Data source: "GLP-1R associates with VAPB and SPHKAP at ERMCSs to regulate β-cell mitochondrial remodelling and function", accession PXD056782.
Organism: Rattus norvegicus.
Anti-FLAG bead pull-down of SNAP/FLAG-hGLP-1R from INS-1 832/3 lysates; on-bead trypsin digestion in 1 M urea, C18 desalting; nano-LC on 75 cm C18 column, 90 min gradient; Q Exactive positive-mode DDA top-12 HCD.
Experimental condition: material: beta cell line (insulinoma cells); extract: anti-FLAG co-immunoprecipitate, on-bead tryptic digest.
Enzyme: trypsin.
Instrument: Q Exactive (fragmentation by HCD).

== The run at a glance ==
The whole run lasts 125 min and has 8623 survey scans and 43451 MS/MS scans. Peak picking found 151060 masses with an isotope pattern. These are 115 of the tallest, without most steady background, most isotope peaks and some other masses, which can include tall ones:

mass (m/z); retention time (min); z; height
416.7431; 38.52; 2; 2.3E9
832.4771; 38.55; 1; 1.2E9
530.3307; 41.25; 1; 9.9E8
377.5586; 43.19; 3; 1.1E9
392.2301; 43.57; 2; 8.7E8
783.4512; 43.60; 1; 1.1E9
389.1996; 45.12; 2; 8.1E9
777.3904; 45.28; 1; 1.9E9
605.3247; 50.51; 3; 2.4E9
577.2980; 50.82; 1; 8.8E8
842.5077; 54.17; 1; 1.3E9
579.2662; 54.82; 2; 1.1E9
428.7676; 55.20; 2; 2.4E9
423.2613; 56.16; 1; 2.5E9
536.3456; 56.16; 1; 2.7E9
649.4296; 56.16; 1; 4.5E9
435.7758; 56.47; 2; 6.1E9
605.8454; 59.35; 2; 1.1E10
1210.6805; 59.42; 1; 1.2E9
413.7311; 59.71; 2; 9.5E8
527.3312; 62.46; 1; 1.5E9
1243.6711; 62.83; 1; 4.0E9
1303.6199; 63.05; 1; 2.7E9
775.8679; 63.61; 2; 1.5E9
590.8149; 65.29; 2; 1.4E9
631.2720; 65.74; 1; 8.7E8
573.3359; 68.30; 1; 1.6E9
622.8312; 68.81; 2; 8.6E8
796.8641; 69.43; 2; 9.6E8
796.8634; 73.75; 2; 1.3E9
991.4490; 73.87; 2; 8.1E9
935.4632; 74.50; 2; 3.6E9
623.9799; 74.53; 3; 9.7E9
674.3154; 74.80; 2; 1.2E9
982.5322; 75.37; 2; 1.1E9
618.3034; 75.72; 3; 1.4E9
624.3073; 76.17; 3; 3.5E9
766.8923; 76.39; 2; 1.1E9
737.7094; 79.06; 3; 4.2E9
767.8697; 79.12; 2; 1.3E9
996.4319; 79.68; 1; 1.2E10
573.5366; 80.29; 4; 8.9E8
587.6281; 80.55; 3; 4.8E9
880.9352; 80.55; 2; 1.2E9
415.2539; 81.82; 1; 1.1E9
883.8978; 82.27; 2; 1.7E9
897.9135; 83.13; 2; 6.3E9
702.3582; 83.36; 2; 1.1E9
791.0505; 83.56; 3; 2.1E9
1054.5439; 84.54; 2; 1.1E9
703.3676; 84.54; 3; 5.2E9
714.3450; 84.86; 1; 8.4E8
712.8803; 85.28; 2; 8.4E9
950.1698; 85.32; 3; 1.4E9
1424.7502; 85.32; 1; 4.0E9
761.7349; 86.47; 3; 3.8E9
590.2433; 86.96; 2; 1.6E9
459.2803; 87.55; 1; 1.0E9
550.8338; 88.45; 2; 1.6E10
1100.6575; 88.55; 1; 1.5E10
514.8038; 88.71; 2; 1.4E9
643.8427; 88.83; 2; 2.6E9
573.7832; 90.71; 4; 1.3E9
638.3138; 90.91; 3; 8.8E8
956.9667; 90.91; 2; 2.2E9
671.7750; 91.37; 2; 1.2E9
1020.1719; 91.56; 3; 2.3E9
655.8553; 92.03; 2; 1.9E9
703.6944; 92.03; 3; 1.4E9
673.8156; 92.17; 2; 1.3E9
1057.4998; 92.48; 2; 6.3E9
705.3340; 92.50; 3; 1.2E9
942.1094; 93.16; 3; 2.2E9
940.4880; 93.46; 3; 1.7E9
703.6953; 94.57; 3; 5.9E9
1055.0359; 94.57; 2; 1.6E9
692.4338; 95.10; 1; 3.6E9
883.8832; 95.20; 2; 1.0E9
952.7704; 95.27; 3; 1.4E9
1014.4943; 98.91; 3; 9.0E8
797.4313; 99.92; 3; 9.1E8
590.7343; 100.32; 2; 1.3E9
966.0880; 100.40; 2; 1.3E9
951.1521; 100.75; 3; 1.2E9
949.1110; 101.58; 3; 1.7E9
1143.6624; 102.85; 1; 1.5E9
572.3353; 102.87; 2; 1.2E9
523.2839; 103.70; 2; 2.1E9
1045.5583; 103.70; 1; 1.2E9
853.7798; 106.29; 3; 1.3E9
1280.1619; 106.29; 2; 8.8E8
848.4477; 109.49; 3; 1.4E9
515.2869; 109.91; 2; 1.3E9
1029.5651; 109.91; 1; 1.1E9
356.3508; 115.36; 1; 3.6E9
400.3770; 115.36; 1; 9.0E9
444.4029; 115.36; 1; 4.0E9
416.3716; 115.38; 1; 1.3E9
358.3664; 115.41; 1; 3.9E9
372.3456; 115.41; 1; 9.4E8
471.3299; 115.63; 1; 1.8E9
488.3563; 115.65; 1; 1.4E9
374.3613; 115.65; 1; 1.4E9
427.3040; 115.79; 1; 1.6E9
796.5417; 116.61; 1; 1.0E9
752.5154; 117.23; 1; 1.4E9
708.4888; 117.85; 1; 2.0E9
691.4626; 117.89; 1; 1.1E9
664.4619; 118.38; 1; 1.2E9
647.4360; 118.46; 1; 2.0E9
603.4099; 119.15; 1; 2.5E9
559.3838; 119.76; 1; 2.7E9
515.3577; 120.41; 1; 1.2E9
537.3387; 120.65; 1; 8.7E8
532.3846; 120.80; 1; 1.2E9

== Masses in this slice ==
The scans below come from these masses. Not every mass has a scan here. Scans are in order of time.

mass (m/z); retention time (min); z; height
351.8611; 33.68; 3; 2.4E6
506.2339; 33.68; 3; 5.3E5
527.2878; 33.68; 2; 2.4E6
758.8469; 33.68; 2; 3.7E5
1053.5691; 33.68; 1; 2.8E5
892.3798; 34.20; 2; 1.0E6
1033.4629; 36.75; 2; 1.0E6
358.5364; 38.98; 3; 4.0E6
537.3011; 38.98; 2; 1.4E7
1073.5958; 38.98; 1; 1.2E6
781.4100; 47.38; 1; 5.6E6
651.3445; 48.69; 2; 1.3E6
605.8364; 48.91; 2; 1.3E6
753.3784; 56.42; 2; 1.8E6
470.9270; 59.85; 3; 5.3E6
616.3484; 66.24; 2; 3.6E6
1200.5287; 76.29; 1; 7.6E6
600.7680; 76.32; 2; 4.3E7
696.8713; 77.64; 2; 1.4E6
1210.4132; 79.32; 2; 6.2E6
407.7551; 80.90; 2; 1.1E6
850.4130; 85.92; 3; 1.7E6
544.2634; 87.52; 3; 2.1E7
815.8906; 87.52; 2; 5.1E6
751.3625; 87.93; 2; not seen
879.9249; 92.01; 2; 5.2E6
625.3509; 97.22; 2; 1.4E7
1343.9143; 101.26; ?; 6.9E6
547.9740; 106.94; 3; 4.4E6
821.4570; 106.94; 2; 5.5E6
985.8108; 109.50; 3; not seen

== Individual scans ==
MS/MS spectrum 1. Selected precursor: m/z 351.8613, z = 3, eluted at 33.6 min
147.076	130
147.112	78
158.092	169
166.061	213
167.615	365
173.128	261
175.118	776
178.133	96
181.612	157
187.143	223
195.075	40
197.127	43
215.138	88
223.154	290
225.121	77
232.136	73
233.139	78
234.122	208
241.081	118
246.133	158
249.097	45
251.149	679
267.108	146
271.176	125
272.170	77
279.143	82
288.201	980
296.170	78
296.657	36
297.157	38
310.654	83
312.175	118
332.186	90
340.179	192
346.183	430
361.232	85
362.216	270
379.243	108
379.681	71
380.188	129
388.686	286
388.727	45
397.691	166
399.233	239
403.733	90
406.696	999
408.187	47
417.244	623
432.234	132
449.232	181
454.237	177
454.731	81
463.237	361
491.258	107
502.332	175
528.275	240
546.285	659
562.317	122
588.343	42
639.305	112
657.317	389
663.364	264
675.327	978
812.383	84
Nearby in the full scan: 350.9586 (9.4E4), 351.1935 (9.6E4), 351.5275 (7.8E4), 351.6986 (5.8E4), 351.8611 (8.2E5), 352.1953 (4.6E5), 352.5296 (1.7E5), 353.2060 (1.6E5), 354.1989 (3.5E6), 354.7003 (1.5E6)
Peaks accounted for:
175.118 → y1 +R
288.201 → y2 +L
417.244 → y3 +E
546.285 → y4 +E
675.327 → y5 +E
812.383 → y6 +H
406.696 → y6^2+
463.237 → y7^2+ +L
379.243 → b3 +KLH
158.092 → y1-NH3
271.176 → y2-NH3
399.233 → y3-H2O
528.275 → y4-H2O
657.317 → y5-H2O
397.691 → y6-H2O^2+
454.237 → y7-H2O^2+
361.232 → b3-H2O
362.216 → b3-NH3
181.612 → b3-NH3^2+
491.258 → b4-NH3
246.133 → b4-NH3^2+
310.654 → b5-NH3^2+
346.183 → precursor-NH3^3+
223.154 → LH-CO internal
249.097 → HE-H2O internal
251.149 → LH internal
267.108 → HE internal
380.188 → LHE internal
Match: KLHEEELR
Match probability: 99%
Lower-ranked matches: none

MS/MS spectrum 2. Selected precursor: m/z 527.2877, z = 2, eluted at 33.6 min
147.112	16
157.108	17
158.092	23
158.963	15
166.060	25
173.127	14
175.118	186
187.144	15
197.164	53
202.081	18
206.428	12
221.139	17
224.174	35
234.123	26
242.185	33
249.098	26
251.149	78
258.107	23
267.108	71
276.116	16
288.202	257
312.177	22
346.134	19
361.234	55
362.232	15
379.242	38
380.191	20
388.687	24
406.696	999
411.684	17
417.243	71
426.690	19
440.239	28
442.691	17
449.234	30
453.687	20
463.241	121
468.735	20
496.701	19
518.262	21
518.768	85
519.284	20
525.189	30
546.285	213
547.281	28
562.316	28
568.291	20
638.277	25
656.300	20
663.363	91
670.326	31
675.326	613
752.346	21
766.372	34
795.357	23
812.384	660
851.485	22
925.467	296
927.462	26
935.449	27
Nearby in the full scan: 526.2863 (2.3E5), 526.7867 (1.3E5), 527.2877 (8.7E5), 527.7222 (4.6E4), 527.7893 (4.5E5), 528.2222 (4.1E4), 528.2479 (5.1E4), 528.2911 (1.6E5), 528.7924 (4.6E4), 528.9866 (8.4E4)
Same neutral mass as scan 1, in a different charge state and at about the same time. Recurring here: scan 1's y1, y2, y3, y4, y5, y6, y6^2+ and y7^2+.
Peaks accounted for:
175.118 → y1 +R
288.202 → y2 +L
417.243 → y3 +E
546.285 → y4 +E
675.326 → y5 +E
812.384 → y6 +H
406.696 → y6^2+
925.467 → y7 +L
463.241 → y7^2+
242.185 → b2 +KL
379.242 → b3 +H
766.372 → b6 +EEE
157.108 → y1-H2O
158.092 → y1-NH3
795.357 → y6-NH3
224.174 → b2-H2O
361.234 → b3-H2O
518.768 → precursor-NH3^2+
249.098 → HE-H2O internal
251.149 → LH internal
267.108 → HE internal
380.191 → LHE internal
525.189 → HEEE internal
Match: KLHEEELR
Match probability: 99%
Lower-ranked matches: none

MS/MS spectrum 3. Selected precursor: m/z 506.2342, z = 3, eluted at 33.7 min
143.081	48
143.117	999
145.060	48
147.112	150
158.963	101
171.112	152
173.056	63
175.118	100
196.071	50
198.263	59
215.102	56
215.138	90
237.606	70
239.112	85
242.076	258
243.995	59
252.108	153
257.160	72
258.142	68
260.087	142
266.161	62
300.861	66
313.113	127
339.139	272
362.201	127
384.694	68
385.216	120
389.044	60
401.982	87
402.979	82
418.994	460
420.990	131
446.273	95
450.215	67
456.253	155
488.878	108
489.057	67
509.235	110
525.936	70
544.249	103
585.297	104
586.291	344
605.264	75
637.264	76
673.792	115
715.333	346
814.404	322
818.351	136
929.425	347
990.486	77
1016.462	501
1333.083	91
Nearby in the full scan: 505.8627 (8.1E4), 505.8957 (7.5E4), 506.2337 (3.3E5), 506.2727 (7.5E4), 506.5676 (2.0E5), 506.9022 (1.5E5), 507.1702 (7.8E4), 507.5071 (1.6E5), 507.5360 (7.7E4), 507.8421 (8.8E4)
Peaks accounted for:
147.112 → y1 +K
362.201 → y3 +SQ
586.291 → y5 +SH
715.333 → y6 +E
814.404 → y7 +V
929.425 → y8 +D
1016.462 → y9 +S
544.249 → y10^2+ +A
673.792 → y13^2+ +DGS
171.112 → b2 +AV
257.160 → y2-H2O
143.117 → a2
258.142 → a3
145.060 → GS internal
173.056 → DG internal
215.102 → VD internal
242.076 → DGS-H2O internal
260.087 → DGS internal
Match: AVDGSASDVESHSQK
Match probability: 99%
Lower-ranked matches: none

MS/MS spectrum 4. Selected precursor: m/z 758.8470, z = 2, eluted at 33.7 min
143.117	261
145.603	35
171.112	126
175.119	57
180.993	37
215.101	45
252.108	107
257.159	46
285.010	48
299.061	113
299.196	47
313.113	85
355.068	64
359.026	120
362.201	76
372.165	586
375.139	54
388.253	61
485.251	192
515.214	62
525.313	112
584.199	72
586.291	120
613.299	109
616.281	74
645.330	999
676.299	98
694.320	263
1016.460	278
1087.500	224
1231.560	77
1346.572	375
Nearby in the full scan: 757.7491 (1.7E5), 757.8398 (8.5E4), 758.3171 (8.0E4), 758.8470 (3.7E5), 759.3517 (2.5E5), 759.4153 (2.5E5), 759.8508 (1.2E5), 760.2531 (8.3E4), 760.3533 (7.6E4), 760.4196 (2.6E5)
Same neutral mass as scan 3, at another charge and at about the same time. Recurring here: that scan's b2, y3, y5 and y9.
Peaks accounted for:
362.201 → y3 +SQK
586.291 → y5 +SH
1016.460 → y9
1087.500 → y10 +A
1231.560 → y12 +GS
616.281 → y12^2+
1346.572 → y13 +D
171.112 → b2 +AV
257.159 → y2-H2O
143.117 → a2
Match: AVDGSASDVESHSQK
Match probability: 90%
Lower-ranked matches: none

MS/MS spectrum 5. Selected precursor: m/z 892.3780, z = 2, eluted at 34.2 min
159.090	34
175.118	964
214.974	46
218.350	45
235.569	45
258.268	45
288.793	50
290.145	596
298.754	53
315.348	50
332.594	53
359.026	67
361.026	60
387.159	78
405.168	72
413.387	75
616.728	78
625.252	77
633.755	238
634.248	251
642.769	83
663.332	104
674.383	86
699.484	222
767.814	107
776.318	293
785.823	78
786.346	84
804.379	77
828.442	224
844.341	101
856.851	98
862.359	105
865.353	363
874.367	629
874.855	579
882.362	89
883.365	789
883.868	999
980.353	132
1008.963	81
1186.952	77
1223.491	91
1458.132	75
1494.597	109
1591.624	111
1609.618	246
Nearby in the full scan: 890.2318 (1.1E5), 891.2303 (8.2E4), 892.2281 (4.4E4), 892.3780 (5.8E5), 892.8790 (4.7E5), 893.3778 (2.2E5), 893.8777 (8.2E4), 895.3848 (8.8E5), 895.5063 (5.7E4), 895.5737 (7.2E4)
Peaks accounted for: no assignments
Match: no peptide assigned

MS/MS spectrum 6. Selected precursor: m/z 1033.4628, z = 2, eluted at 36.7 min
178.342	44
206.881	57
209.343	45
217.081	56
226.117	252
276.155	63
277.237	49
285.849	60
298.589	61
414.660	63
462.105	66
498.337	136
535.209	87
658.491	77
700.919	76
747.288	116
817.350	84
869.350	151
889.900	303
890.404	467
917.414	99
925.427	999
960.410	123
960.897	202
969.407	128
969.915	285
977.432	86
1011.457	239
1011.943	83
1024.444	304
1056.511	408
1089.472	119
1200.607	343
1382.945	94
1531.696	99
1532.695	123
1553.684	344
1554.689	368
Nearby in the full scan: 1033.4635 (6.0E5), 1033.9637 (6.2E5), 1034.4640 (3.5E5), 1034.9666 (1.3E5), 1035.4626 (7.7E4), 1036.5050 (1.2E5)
Peaks accounted for:
276.155 → y2 +EK
977.432 → y8
1553.684 → y13
889.900 → y15^2+ +PQ
925.427 → y16^2+ +A
217.081 → b2 +TD
747.288 → b7
1089.472 → b10 +VKD
1532.695 → b14
960.410 → b17^2+ +EEE
1024.444 → precursor-H2O^2+
890.404 → y15^2+ iso1
1554.689 → y13 iso1
Match: TDAPQPDVKDEEGKEEEK, carrying a sodium ion in place of a proton (+21.982 Da) at an undetermined site
Match probability: 40%
Lower-ranked matches: none

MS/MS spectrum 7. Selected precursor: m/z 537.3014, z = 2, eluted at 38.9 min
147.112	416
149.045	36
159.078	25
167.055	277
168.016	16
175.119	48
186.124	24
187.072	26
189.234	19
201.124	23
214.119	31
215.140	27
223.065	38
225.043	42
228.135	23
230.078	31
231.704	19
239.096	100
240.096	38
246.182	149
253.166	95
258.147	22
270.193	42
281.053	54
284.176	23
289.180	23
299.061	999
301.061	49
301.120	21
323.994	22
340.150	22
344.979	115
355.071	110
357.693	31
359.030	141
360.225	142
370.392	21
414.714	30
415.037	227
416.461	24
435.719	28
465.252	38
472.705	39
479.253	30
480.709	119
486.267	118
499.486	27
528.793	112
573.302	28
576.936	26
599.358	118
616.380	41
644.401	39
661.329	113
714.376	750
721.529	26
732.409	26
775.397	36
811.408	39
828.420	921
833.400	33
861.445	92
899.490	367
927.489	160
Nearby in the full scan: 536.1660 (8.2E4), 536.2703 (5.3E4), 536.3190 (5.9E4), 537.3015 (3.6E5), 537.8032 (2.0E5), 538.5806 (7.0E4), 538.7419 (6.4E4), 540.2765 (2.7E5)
Peaks accounted for:
147.112 → y1 +K
246.182 → y2 +V
360.225 → y3 +N
270.193 → b2 +LR
486.267 → b4 +SE
599.358 → b5 +I
714.376 → b6 +D
357.693 → b6^2+
828.420 → b7 +N
414.714 → b7^2+
927.489 → b8 +V
253.166 → b2-NH3
899.490 → a8
528.793 → precursor-NH3^2+
186.124 → NV-CO internal
214.119 → NV internal
230.078 → DN internal
Match: LRSEIDNVK
Match probability: 99%
Lower-ranked matches: none

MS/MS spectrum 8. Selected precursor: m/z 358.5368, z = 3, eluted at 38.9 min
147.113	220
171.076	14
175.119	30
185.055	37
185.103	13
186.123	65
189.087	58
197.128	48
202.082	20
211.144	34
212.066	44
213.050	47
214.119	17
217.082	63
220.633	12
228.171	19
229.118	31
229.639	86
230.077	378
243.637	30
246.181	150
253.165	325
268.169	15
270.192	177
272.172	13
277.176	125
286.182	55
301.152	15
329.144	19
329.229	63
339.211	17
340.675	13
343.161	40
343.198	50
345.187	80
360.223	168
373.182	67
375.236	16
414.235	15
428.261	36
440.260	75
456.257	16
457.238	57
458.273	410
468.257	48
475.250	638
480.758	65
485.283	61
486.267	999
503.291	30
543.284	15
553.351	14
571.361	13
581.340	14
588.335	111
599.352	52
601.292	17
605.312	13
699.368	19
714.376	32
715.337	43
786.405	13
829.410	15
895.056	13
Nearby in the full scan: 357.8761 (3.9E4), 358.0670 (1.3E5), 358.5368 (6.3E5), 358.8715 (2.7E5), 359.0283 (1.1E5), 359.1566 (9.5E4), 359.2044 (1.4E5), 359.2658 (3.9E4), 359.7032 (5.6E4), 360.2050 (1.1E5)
The same neutral mass as scan 7, at another charge and at about the same time. Shared peaks include scan 7's b2, b4, b5, b6, y1, y2 and y3.
Peaks accounted for:
147.113 → y1 +K
246.181 → y2 +V
360.223 → y3 +N
475.250 → y4 +D
588.335 → y5 +I
480.758 → y8^2+ +RSE
270.192 → b2 +LR
486.267 → b4 +SE
243.637 → b4^2+
599.352 → b5 +I
714.376 → b6 +D
228.171 → y2-H2O
343.198 → y3-NH3
457.238 → y4-H2O
699.368 → y6-H2O
786.405 → y7-H2O
253.165 → b2-NH3
339.211 → b3-H2O
468.257 → b4-H2O
581.340 → b5-H2O
329.229 → a3
458.273 → a4
186.123 → NV-CO internal
189.087 → SE-CO internal
202.082 → DN-CO internal
214.119 → NV internal
217.082 → SE internal
229.118 → ID internal
230.077 → DN internal
329.144 → DNV internal
343.161 → IDN internal
373.182 → RSE internal
Match: LRSEIDNVK
Match probability: 99%
Lower-ranked matches: none

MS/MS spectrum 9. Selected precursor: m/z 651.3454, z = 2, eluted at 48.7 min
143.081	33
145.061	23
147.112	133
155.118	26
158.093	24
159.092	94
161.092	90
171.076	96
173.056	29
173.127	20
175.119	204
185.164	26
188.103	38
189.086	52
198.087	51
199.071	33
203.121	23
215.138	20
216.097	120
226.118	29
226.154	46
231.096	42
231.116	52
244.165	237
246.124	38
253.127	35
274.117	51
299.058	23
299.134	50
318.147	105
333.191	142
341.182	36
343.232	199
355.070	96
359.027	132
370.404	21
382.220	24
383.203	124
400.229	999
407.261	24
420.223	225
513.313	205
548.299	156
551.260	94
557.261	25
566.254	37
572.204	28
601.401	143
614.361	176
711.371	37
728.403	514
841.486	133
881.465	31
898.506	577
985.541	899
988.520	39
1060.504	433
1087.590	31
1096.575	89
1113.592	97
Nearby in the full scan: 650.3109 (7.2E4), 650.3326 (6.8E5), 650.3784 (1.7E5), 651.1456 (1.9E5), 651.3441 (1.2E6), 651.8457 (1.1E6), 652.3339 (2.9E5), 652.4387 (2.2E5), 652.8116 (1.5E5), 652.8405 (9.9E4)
Peaks accounted for:
175.119 → y1 +R
400.229 → y3 +PQ
513.313 → y4 +L
614.361 → y5 +T
728.403 → y6 +N
841.486 → y7 +L
898.506 → y8 +G
985.541 → y9 +S
1113.592 → y10 +Q
189.086 → b2 +TS
158.093 → y1-NH3
382.220 → y3-H2O
383.203 → y3-NH3
711.371 → y6-NH3
1096.575 → y10-NH3
548.299 → y10-H2O^2+
171.076 → b2-H2O
299.134 → b3-H2O
557.261 → b6-NH3
161.092 → a2
145.061 → SG internal
188.103 → SQ-CO internal
198.087 → SQ-H2O internal
215.138 → TL internal
216.097 → SQ internal
226.118 → PQ internal
Match: TSQSGLNTLPQR
Match probability: 99%
Lower-ranked matches: none

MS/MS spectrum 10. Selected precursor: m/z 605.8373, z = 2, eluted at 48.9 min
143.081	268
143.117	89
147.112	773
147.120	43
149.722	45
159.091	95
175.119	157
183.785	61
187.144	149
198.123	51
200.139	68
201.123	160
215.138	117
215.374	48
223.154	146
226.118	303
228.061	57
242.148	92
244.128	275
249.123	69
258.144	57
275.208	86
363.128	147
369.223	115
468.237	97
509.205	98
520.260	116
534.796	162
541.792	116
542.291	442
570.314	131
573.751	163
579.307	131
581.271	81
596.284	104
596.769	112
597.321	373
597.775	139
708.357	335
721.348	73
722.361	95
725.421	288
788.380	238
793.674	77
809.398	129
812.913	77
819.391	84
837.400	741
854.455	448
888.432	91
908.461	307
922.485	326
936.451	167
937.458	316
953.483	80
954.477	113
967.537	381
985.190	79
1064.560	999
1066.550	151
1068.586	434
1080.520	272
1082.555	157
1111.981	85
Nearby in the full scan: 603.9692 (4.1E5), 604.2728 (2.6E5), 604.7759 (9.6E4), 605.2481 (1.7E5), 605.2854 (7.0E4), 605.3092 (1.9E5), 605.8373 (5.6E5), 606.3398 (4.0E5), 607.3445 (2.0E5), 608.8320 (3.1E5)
Peaks accounted for:
147.112 → y1 +K
275.208 → y2 +K
854.455 → y7
967.537 → y8 +L
1068.586 → y9 +T
534.796 → y9^2+
570.314 → y10^2+ +A
143.081 → b2 +AA
244.128 → b3 +T
708.357 → b7
837.400 → b8 +E
936.451 → b9 +V
1064.560 → b10 +K
226.118 → b3-H2O
819.391 → b8-H2O
809.398 → a8
908.461 → a9
597.321 → precursor-NH3^2+
187.144 → TL-CO internal
201.123 → LS internal
215.138 → TL internal
Match: AATLELSEVKK with a sodium ion in place of a proton (+21.982 Da); the site is not settled
Match probability: 90%
Lower-ranked matches: none

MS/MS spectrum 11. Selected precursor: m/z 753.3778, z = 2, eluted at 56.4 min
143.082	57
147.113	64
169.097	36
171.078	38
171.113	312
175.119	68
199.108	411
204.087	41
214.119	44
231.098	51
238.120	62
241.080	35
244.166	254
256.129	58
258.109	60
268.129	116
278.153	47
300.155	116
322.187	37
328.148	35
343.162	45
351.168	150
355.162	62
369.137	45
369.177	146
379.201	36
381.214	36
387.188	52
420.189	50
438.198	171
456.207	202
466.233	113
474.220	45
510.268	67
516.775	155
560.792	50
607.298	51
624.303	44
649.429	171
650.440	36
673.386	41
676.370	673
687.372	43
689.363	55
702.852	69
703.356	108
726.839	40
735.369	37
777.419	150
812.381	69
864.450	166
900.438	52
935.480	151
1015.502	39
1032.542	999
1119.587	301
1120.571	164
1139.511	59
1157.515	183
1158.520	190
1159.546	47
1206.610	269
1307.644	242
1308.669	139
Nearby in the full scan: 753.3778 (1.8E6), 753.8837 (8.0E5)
Peaks accounted for:
147.113 → y1 +K
278.153 → y2 +M
379.201 → y3 +T
466.233 → y4 +S
676.370 → y6 +PL
777.419 → y7 +T
864.450 → y8 +S
935.480 → y9 +A
1032.542 → y10 +P
516.775 → y10^2+
1206.610 → y12 +SS
1307.644 → y13 +T
702.852 → y14^2+ +P
199.108 → b2 +TP
300.155 → b3 +T
387.188 → b4 +S
474.220 → b5 +S
1015.502 → y10-NH3
369.177 → b4-H2O
456.207 → b5-H2O
624.303 → b7-H2O
812.381 → b9-H2O
171.113 → a2
169.097 → PA internal
238.120 → SPA-H2O internal
256.129 → SPA internal
343.162 → SSPA internal
703.356 → y14^2+ iso1
Match: TPTSSPASTPLSTMK
Match probability: 99%
Lower-ranked matches: none

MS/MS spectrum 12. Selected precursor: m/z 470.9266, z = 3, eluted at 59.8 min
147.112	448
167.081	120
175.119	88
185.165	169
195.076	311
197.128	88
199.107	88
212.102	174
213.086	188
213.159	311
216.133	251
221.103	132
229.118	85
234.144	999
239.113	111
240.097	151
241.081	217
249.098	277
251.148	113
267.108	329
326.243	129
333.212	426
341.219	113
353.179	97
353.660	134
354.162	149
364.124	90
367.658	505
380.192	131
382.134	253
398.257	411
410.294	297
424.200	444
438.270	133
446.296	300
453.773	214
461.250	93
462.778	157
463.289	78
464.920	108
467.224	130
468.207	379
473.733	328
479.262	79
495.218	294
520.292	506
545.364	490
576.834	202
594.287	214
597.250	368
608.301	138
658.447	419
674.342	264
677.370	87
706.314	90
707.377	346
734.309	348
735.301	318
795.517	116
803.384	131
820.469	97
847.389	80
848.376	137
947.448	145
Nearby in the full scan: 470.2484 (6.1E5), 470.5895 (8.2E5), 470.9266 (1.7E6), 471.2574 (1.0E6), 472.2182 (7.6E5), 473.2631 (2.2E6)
Peaks accounted for:
147.112 → y1 +K
234.144 → y2 +S
333.212 → y3 +V
446.296 → y4 +I
545.364 → y5 +V
658.447 → y6 +I
398.257 → y7^2+ +H
462.778 → y8^2+ +E
520.292 → y9^2+ +D
576.834 → y10^2+ +L
216.133 → y2-H2O
453.773 → y8-H2O^2+
240.097 → b2-H2O
241.081 → b2-NH3
353.179 → b3-H2O
354.162 → b3-NH3
468.207 → b4-H2O
597.250 → b5-H2O
734.309 → b6-H2O
367.658 → b6-H2O^2+
847.389 → b7-H2O
848.376 → b7-NH3
424.200 → b7-H2O^2+
947.448 → b8-NH3
473.733 → b8-H2O^2+
464.920 → precursor-NH3^3+
185.165 → IV-CO internal
213.159 → IV internal
229.118 → LD internal
239.113 → EH-CO internal
249.098 → EH-H2O internal
251.148 → HI internal
267.108 → EH internal
326.243 → IVI internal
364.124 → DEH-H2O internal
380.192 → EHI internal
382.134 → DEH internal
479.262 → EHIV internal
495.218 → LDEH internal
Match: QELDEHIVIVSK picked at isotope +1
Match probability: 99%
Lower-ranked matches: none

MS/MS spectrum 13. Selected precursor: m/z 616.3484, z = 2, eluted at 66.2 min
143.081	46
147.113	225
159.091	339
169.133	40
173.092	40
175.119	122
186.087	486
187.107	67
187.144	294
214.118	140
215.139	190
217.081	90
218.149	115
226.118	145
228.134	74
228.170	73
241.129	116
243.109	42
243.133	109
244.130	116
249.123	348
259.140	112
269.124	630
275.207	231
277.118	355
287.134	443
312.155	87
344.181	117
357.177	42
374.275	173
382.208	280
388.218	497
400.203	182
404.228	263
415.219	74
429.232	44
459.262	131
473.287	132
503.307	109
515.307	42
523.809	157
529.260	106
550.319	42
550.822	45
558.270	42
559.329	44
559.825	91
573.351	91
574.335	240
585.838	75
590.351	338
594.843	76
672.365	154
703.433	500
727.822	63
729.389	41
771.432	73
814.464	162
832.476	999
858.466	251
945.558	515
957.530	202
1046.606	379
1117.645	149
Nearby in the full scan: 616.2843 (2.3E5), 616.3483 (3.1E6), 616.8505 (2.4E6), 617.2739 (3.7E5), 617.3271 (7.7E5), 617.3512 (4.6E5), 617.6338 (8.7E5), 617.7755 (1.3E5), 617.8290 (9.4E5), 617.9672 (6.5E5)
Peaks accounted for:
147.113 → y1 +K
275.207 → y2 +K
374.275 → y3 +V
590.351 → y5 +SE
703.433 → y6 +L
832.476 → y7 +E
945.558 → y8 +L
473.287 → y8^2+
1046.606 → y9 +T
523.809 → y9^2+
1117.645 → y10 +A
559.329 → y10^2+
186.087 → b2 +[Carbamyl]-AA
287.134 → b3 +T
529.260 → b5 +LE
814.464 → y7-H2O
550.319 → y10-H2O^2+
269.124 → b3-H2O
382.208 → b4-H2O
259.140 → a3
173.092 → AT internal
187.144 → TL-CO internal
215.139 → TL internal
217.081 → SE internal
228.170 → VK internal
243.133 → LE internal
344.181 → TLE internal
415.219 → ATLE internal
429.232 → LSEV internal
550.822 → y10-H2O^2+ iso1
Match: [Carbamyl]-AATLELSEVKK
Match probability: 90%
Lower-ranked matches: none

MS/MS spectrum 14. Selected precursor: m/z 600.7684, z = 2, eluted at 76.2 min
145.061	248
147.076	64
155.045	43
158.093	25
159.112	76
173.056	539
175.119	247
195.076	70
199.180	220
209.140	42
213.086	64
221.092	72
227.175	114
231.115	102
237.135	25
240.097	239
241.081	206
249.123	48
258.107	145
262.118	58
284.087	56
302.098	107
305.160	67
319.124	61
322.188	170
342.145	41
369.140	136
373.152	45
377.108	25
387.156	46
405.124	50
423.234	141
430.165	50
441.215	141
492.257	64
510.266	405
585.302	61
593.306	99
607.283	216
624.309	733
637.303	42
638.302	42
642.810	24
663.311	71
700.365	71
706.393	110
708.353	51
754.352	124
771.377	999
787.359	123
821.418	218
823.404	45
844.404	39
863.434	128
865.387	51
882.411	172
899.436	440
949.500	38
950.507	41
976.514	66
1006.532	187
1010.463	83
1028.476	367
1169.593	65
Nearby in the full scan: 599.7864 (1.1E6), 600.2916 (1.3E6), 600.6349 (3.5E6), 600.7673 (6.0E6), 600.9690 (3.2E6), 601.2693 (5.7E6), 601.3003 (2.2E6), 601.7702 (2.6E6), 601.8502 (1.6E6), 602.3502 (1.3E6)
Peaks accounted for:
175.119 → y1 +R
322.188 → y2 +F
423.234 → y3 +T
510.266 → y4 +S
624.309 → y5 +N
771.377 → y6 +F
899.436 → y7 +Q
1028.476 → y8 +E
173.056 → b1 +[Carbamyl]-E
302.098 → b2 +E
158.093 → y1-NH3
305.160 → y2-NH3
492.257 → y4-H2O
607.283 → y5-NH3
754.352 → y6-NH3
882.411 → y7-NH3
441.215 → y7-H2O^2+
1010.463 → y8-H2O
284.087 → b2-H2O
145.061 → a1
240.097 → EQ-H2O internal
249.123 → TF internal
258.107 → EQ internal
262.118 → FN internal
Match: [Carbamyl]-EEQFNSTFR
Match probability: 90%
Lower-ranked matches: none

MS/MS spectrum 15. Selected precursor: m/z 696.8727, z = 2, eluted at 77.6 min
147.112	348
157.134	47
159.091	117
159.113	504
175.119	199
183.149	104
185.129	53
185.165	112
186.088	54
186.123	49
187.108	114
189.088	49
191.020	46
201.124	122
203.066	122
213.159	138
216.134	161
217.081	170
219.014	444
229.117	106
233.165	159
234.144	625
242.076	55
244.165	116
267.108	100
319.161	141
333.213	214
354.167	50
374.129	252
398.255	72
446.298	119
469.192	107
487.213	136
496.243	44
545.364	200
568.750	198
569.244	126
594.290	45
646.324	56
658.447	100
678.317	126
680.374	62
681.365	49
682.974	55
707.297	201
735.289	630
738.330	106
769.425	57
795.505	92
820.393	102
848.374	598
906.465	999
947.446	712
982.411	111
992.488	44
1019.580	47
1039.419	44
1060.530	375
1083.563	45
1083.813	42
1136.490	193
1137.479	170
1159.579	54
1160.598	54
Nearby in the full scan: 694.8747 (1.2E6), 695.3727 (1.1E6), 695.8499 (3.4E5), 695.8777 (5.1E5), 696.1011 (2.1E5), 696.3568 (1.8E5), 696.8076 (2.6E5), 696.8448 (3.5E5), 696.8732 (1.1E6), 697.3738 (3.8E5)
Peaks accounted for:
147.112 → y1 +K
234.144 → y2 +S
333.213 → y3 +V
446.298 → y4 +I
545.364 → y5 +V
658.447 → y6 +I
795.505 → y7 +H
398.255 → y7^2+
354.167 → b3 +[Gln->pyro-Glu]-QEL
469.192 → b4 +D
735.289 → b6 +EH
848.374 → b7 +I
947.446 → b8 +V
1060.530 → b9 +I
1159.579 → b10 +V
216.134 → y2-H2O
707.297 → a6
159.113 → VS-CO internal
185.165 → IV-CO internal
187.108 → VS internal
201.124 → LD-CO internal
213.159 → IV internal
229.117 → LD internal
267.108 → EH internal
Match: [Gln->pyro-Glu]-QELDEHIVIVSK
Match probability: 99%
Lower-ranked matches: none

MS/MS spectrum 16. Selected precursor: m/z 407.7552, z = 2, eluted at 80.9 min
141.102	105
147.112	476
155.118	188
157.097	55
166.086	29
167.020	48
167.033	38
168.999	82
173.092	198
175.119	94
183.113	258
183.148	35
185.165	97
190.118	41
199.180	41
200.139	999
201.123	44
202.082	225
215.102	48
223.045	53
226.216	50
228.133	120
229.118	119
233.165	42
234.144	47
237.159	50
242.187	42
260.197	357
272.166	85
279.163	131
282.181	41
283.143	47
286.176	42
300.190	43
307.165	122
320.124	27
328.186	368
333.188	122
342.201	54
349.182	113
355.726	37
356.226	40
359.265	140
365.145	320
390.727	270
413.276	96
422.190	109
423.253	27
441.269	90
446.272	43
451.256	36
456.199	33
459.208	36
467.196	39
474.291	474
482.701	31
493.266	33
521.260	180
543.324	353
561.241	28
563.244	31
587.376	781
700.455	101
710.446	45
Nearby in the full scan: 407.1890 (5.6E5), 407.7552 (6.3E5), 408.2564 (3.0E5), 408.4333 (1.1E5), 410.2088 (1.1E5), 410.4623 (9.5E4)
Peaks accounted for:
147.112 → y1 +K
260.197 → y2 +I
359.265 → y3 +V
474.291 → y4 +D
587.376 → y5 +L
700.455 → y6 +L
228.133 → b2 +NL
242.187 → y2-H2O
200.139 → a2
201.123 → LD-CO internal
215.102 → DV internal
229.118 → LD internal
328.186 → LDV internal
342.201 → LLD internal
441.269 → LLDV internal
Match: NLLDVIK
Match probability: 99%
Lower-ranked matches: none

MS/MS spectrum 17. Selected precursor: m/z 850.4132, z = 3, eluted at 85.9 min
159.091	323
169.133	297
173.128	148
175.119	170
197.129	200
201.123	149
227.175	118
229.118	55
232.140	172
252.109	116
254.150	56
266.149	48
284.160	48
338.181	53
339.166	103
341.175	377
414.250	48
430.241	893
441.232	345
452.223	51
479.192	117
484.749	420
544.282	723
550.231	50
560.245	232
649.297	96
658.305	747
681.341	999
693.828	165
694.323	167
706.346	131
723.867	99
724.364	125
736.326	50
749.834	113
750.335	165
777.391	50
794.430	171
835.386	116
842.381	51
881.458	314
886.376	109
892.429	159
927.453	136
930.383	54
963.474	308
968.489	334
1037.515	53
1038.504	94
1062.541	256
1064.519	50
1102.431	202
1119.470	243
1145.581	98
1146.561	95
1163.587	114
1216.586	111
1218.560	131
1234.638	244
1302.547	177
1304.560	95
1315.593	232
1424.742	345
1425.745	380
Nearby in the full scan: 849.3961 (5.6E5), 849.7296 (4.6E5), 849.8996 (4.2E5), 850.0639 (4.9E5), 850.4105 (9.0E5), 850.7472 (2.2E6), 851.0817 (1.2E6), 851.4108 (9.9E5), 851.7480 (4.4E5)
Peaks accounted for:
175.119 → y1 +R
232.140 → y2 +G
430.241 → y4 +PT
544.282 → y5 +N
681.341 → y6 +H
341.175 → y6^2+
794.430 → y7 +I
881.458 → y8 +S
441.232 → y8^2+
968.489 → y9 +S
484.749 → y9^2+
560.245 → y10^2+ +C[Trioxidation]
1218.560 → y11 +V
1315.593 → y12 +P
658.305 → y12^2+
693.828 → y13^2+ +A
414.250 → b3 +KVW
706.346 → b5 +YE
892.429 → b6 +W
963.474 → b7 +A
1062.541 → b8 +V
1163.587 → b9 +T
1234.638 → b10 +A
777.391 → y7-NH3
649.297 → y12-H2O^2+
1145.581 → b9-H2O
1146.561 → b9-NH3
169.133 → PV-CO internal
173.128 → VT-CO internal
197.129 → PV internal
201.123 → VT internal
252.109 → HN internal
338.181 → SIH internal
452.223 → SIHN internal
479.192 → WYE internal
550.231 → YEWA internal
159.091 → imm(W)
Match: KVWYEWAVTAPVC[Trioxidation]SSIHNPTGR
Match probability: 90%
Lower-ranked matches: none

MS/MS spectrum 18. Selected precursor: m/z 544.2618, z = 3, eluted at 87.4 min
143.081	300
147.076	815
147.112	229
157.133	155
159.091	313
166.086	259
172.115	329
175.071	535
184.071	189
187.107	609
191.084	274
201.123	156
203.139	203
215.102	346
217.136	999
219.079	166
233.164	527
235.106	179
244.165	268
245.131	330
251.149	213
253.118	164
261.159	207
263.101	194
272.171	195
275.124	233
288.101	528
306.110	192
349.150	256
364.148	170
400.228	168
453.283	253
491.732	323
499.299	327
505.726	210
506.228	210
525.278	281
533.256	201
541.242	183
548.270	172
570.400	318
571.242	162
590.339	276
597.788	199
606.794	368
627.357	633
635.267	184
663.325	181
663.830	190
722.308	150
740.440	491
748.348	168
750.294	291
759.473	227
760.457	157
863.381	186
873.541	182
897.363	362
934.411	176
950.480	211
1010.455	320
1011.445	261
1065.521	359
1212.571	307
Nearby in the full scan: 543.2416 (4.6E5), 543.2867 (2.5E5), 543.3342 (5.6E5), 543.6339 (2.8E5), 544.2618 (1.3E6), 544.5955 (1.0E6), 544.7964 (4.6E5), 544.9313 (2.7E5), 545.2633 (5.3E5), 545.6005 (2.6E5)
Peaks accounted for:
203.139 → y2 +AL
453.283 → y4 +HL
590.339 → y5 +H
950.480 → y8 +TMQ
1065.521 → y9 +D
533.256 → y9^2+
1212.571 → y10 +F
606.794 → y10^2+
663.325 → y11^2+ +L
175.071 → b2 +SS
306.110 → b3 +M
597.788 → y10-H2O^2+
288.101 → b3-H2O
147.076 → a2
364.148 → FDT internal
663.830 → y11^2+ iso1
Match: SSMLFDTMQHHLAL
Match probability: 99%
Lower-ranked matches: none

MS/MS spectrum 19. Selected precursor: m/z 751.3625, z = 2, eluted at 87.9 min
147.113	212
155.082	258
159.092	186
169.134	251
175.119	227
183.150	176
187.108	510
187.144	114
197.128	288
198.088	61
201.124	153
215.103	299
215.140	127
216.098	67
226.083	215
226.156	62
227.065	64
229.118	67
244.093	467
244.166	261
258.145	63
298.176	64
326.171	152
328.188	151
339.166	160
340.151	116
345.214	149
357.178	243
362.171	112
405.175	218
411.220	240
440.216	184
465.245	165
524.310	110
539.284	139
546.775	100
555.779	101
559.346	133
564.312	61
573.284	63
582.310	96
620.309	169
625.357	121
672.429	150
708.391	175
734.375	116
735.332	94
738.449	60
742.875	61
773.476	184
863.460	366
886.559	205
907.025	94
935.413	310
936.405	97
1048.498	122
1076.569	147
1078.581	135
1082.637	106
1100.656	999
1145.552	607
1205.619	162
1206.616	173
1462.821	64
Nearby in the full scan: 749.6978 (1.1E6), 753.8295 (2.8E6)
Peaks accounted for:
147.113 → y1 +K
620.309 → y5
735.332 → y6 +D
935.413 → y8 +AE
1048.498 → y9 +L
1145.552 → y10 +P
573.284 → y10^2+
244.093 → b2 +QD
357.178 → b3 +L
226.083 → b2-H2O
227.065 → b2-NH3
339.166 → b3-H2O
340.151 → b3-NH3
216.098 → a2
326.171 → DLP internal
Match: QDLPLAEDLDNMK
Match probability: 99%
Lower-ranked matches: none

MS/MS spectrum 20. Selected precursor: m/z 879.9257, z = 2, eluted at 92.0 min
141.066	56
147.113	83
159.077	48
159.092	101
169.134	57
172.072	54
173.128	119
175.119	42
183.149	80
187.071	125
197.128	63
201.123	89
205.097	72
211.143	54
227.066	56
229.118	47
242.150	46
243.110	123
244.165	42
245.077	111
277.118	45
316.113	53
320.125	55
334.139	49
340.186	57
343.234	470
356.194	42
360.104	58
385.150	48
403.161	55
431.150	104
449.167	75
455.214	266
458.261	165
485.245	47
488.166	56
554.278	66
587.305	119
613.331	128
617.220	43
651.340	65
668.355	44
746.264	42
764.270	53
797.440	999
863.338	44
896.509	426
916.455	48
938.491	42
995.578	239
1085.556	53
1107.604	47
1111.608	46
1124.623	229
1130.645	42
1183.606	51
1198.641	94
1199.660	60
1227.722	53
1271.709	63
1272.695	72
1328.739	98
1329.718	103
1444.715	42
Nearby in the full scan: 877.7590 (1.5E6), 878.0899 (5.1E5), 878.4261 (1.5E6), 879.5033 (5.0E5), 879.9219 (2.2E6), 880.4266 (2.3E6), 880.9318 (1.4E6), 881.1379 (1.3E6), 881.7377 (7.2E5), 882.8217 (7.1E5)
Peaks accounted for:
147.113 → y1 +K
343.234 → y3 +PV
458.261 → y4 +D
587.305 → y5 +E
797.440 → y7 +PI
896.509 → y8 +V
995.578 → y9 +V
1124.623 → y10 +E
187.071 → b2 +AD
316.113 → b3 +E
488.166 → b5 +DG
764.270 → b7 +FE
863.338 → b8 +V
1107.604 → y10-NH3
617.220 → b6-H2O
746.264 → b7-H2O
159.077 → a2
169.134 → VP-CO internal
183.149 → PI-CO internal
197.128 → VP internal
201.123 → EV-CO internal
205.097 → GF internal
211.143 → PI internal
227.066 → DE-H2O internal
229.118 → EV internal
245.077 → DE internal
277.118 → FE internal
320.125 → DGF internal
334.139 → GFE internal
340.186 → PIE internal
360.104 → DED internal
449.167 → EDGF internal
455.214 → PIED internal
651.340 → PIEDPV internal
Match: ADEDGFEVVPIEDPVK
Match probability: 99%
Lower-ranked matches: none

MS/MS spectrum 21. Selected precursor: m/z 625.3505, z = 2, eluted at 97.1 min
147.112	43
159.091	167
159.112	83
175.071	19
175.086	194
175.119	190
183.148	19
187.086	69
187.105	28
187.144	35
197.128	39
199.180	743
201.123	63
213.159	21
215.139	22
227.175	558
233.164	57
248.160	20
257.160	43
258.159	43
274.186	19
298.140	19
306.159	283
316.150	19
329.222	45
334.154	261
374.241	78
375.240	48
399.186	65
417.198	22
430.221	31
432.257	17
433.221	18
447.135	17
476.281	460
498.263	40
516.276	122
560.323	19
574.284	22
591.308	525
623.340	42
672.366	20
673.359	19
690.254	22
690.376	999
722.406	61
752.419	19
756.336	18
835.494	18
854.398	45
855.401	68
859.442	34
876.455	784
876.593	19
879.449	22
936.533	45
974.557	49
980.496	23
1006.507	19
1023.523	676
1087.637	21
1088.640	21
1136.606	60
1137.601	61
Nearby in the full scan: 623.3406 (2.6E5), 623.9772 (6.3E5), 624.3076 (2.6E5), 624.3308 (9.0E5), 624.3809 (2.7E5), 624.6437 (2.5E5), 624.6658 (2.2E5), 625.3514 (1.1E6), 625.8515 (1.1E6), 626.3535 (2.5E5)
Peaks accounted for:
175.119 → y1 +R
274.186 → y2 +V
476.281 → y4 +TT
591.308 → y5 +D
690.376 → y6 +V
876.455 → y7 +W
1023.523 → y8 +F
1136.606 → y9 +L
227.175 → b2 +LL
374.241 → b3 +F
560.323 → b4 +W
257.160 → y2-NH3
574.284 → y5-NH3
672.366 → y6-H2O
430.221 → y7-NH3^2+
199.180 → a2
201.123 → TV internal
298.140 → VDT-H2O internal
306.159 → FW-CO internal
316.150 → VDT internal
334.154 → FW internal
417.198 → VDTT internal
433.221 → FWV internal
159.091 → imm(W)
1137.601 → y9 iso1
Match: LLFWVDTTVR
Match probability: 99%
Lower-ranked matches: none

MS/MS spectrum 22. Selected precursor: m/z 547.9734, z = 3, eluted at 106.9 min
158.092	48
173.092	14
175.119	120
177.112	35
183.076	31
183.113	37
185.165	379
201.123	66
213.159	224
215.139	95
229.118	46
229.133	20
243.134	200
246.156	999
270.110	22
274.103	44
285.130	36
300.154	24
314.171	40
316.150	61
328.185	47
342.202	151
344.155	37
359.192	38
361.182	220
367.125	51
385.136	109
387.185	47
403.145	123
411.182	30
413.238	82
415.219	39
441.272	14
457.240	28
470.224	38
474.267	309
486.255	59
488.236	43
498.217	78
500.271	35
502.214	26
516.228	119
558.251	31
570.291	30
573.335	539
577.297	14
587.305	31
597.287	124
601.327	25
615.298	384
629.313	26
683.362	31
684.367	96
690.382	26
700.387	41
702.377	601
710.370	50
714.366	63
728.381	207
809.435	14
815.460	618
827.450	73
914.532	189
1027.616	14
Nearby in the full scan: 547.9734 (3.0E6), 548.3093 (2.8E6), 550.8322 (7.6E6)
Peaks accounted for:
175.119 → y1 +R
246.156 → y2 +A
361.182 → y3 +D
474.267 → y4 +L
573.335 → y5 +V
702.377 → y6 +E
815.460 → y7 +L
914.532 → y8 +V
1027.616 → y9 +I
213.159 → b2 +VI
342.202 → b3 +E
413.238 → b4 +A
500.271 → b5 +S
615.298 → b6 +D
728.381 → b7 +I
827.450 → b8 +V
158.092 → y1-NH3
344.155 → y3-NH3
457.240 → y4-NH3
684.367 → y6-H2O
597.287 → b6-H2O
710.370 → b7-H2O
809.435 → b8-H2O
185.165 → a2
587.305 → a6
700.387 → a7
201.123 → DI-CO internal
215.139 → IE-CO internal
229.118 → DI internal
243.134 → IE internal
274.103 → ASD internal
300.154 → LDA internal
314.171 → IEA internal
316.150 → SDI internal
328.185 → DIV internal
387.185 → ASDI internal
403.145 → EASD internal
415.219 → SDIV internal
441.272 → DIVL internal
Match: VIEASDIVLEVLDAR
Match probability: 99%
Lower-ranked matches: none

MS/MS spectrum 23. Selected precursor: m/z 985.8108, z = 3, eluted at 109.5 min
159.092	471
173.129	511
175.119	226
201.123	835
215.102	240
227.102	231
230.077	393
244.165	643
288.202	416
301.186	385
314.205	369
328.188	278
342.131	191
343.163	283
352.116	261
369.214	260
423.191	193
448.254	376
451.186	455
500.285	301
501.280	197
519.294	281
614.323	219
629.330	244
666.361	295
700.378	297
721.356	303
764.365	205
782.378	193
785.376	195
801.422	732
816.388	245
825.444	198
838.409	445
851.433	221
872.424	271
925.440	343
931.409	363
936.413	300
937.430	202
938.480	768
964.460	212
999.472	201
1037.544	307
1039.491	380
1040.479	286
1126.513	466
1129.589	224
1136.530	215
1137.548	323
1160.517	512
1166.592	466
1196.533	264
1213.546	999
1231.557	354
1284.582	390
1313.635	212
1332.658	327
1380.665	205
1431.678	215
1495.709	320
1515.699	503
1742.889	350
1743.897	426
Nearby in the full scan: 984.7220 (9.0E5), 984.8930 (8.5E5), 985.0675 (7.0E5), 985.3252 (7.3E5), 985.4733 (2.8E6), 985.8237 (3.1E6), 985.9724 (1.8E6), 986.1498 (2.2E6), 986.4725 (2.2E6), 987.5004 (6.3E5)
Peaks accounted for:
244.165 → y2 +PK
301.186 → y3 +G
448.254 → y4 +F
519.294 → y5 +A
666.361 → y6 +F
838.409 → y8 +GD
925.440 → y9 +S
1039.491 → y10 +N
1126.513 → y11 +S
1213.546 → y12 +S
1284.582 → y13 +A
201.123 → b2 +TV
314.205 → b3 +L
764.365 → y7-NH3
1136.530 → y24-H2O^2+
500.285 → b5-H2O
173.129 → a2
Match: TVLFGFGSGTGLSFADLASSNSGDFAFGPK picked at isotope +1
Match probability: 90%
Lower-ranked matches: none

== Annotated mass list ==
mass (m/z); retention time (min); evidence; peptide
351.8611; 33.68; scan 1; KLHEEELR
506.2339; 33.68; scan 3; AVDGSASDVESHSQK
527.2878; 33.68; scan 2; KLHEEELR
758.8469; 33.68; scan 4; AVDGSASDVESHSQK
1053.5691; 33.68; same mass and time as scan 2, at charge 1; KLHEEELR
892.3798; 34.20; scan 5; unassigned
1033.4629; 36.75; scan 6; TDAPQPDVKDEEGKEEEK with a sodium ion in place of a proton (+21.982 Da); the site is not settled (only a guess)
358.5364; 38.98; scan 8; LRSEIDNVK
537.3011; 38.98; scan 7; LRSEIDNVK
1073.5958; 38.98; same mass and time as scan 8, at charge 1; LRSEIDNVK
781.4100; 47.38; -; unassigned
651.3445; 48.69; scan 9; TSQSGLNTLPQR
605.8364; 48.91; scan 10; AATLELSEVKK + a sodium ion in place of a proton (+21.982 Da) (site open)
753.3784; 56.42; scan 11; TPTSSPASTPLSTMK
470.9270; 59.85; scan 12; QELDEHIVIVSK picked at isotope +1
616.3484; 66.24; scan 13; [Carbamyl]-AATLELSEVKK
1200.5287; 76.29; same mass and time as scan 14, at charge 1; [Carbamyl]-EEQFNSTFR
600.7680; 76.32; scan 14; [Carbamyl]-EEQFNSTFR
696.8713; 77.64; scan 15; [Gln->pyro-Glu]-QELDEHIVIVSK
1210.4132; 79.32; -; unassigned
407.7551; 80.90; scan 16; NLLDVIK
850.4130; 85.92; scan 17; KVWYEWAVTAPVC[Trioxidation]SSIHNPTGR
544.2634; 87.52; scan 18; SSMLFDTMQHHLAL
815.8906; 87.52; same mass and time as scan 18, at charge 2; SSMLFDTMQHHLAL
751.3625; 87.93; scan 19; QDLPLAEDLDNMK
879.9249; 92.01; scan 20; ADEDGFEVVPIEDPVK
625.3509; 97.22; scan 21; LLFWVDTTVR
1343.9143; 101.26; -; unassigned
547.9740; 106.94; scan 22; VIEASDIVLEVLDAR
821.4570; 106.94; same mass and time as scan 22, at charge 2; VIEASDIVLEVLDAR
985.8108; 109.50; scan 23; TVLFGFGSGTGLSFADLASSNSGDFAFGPK picked at isotope +1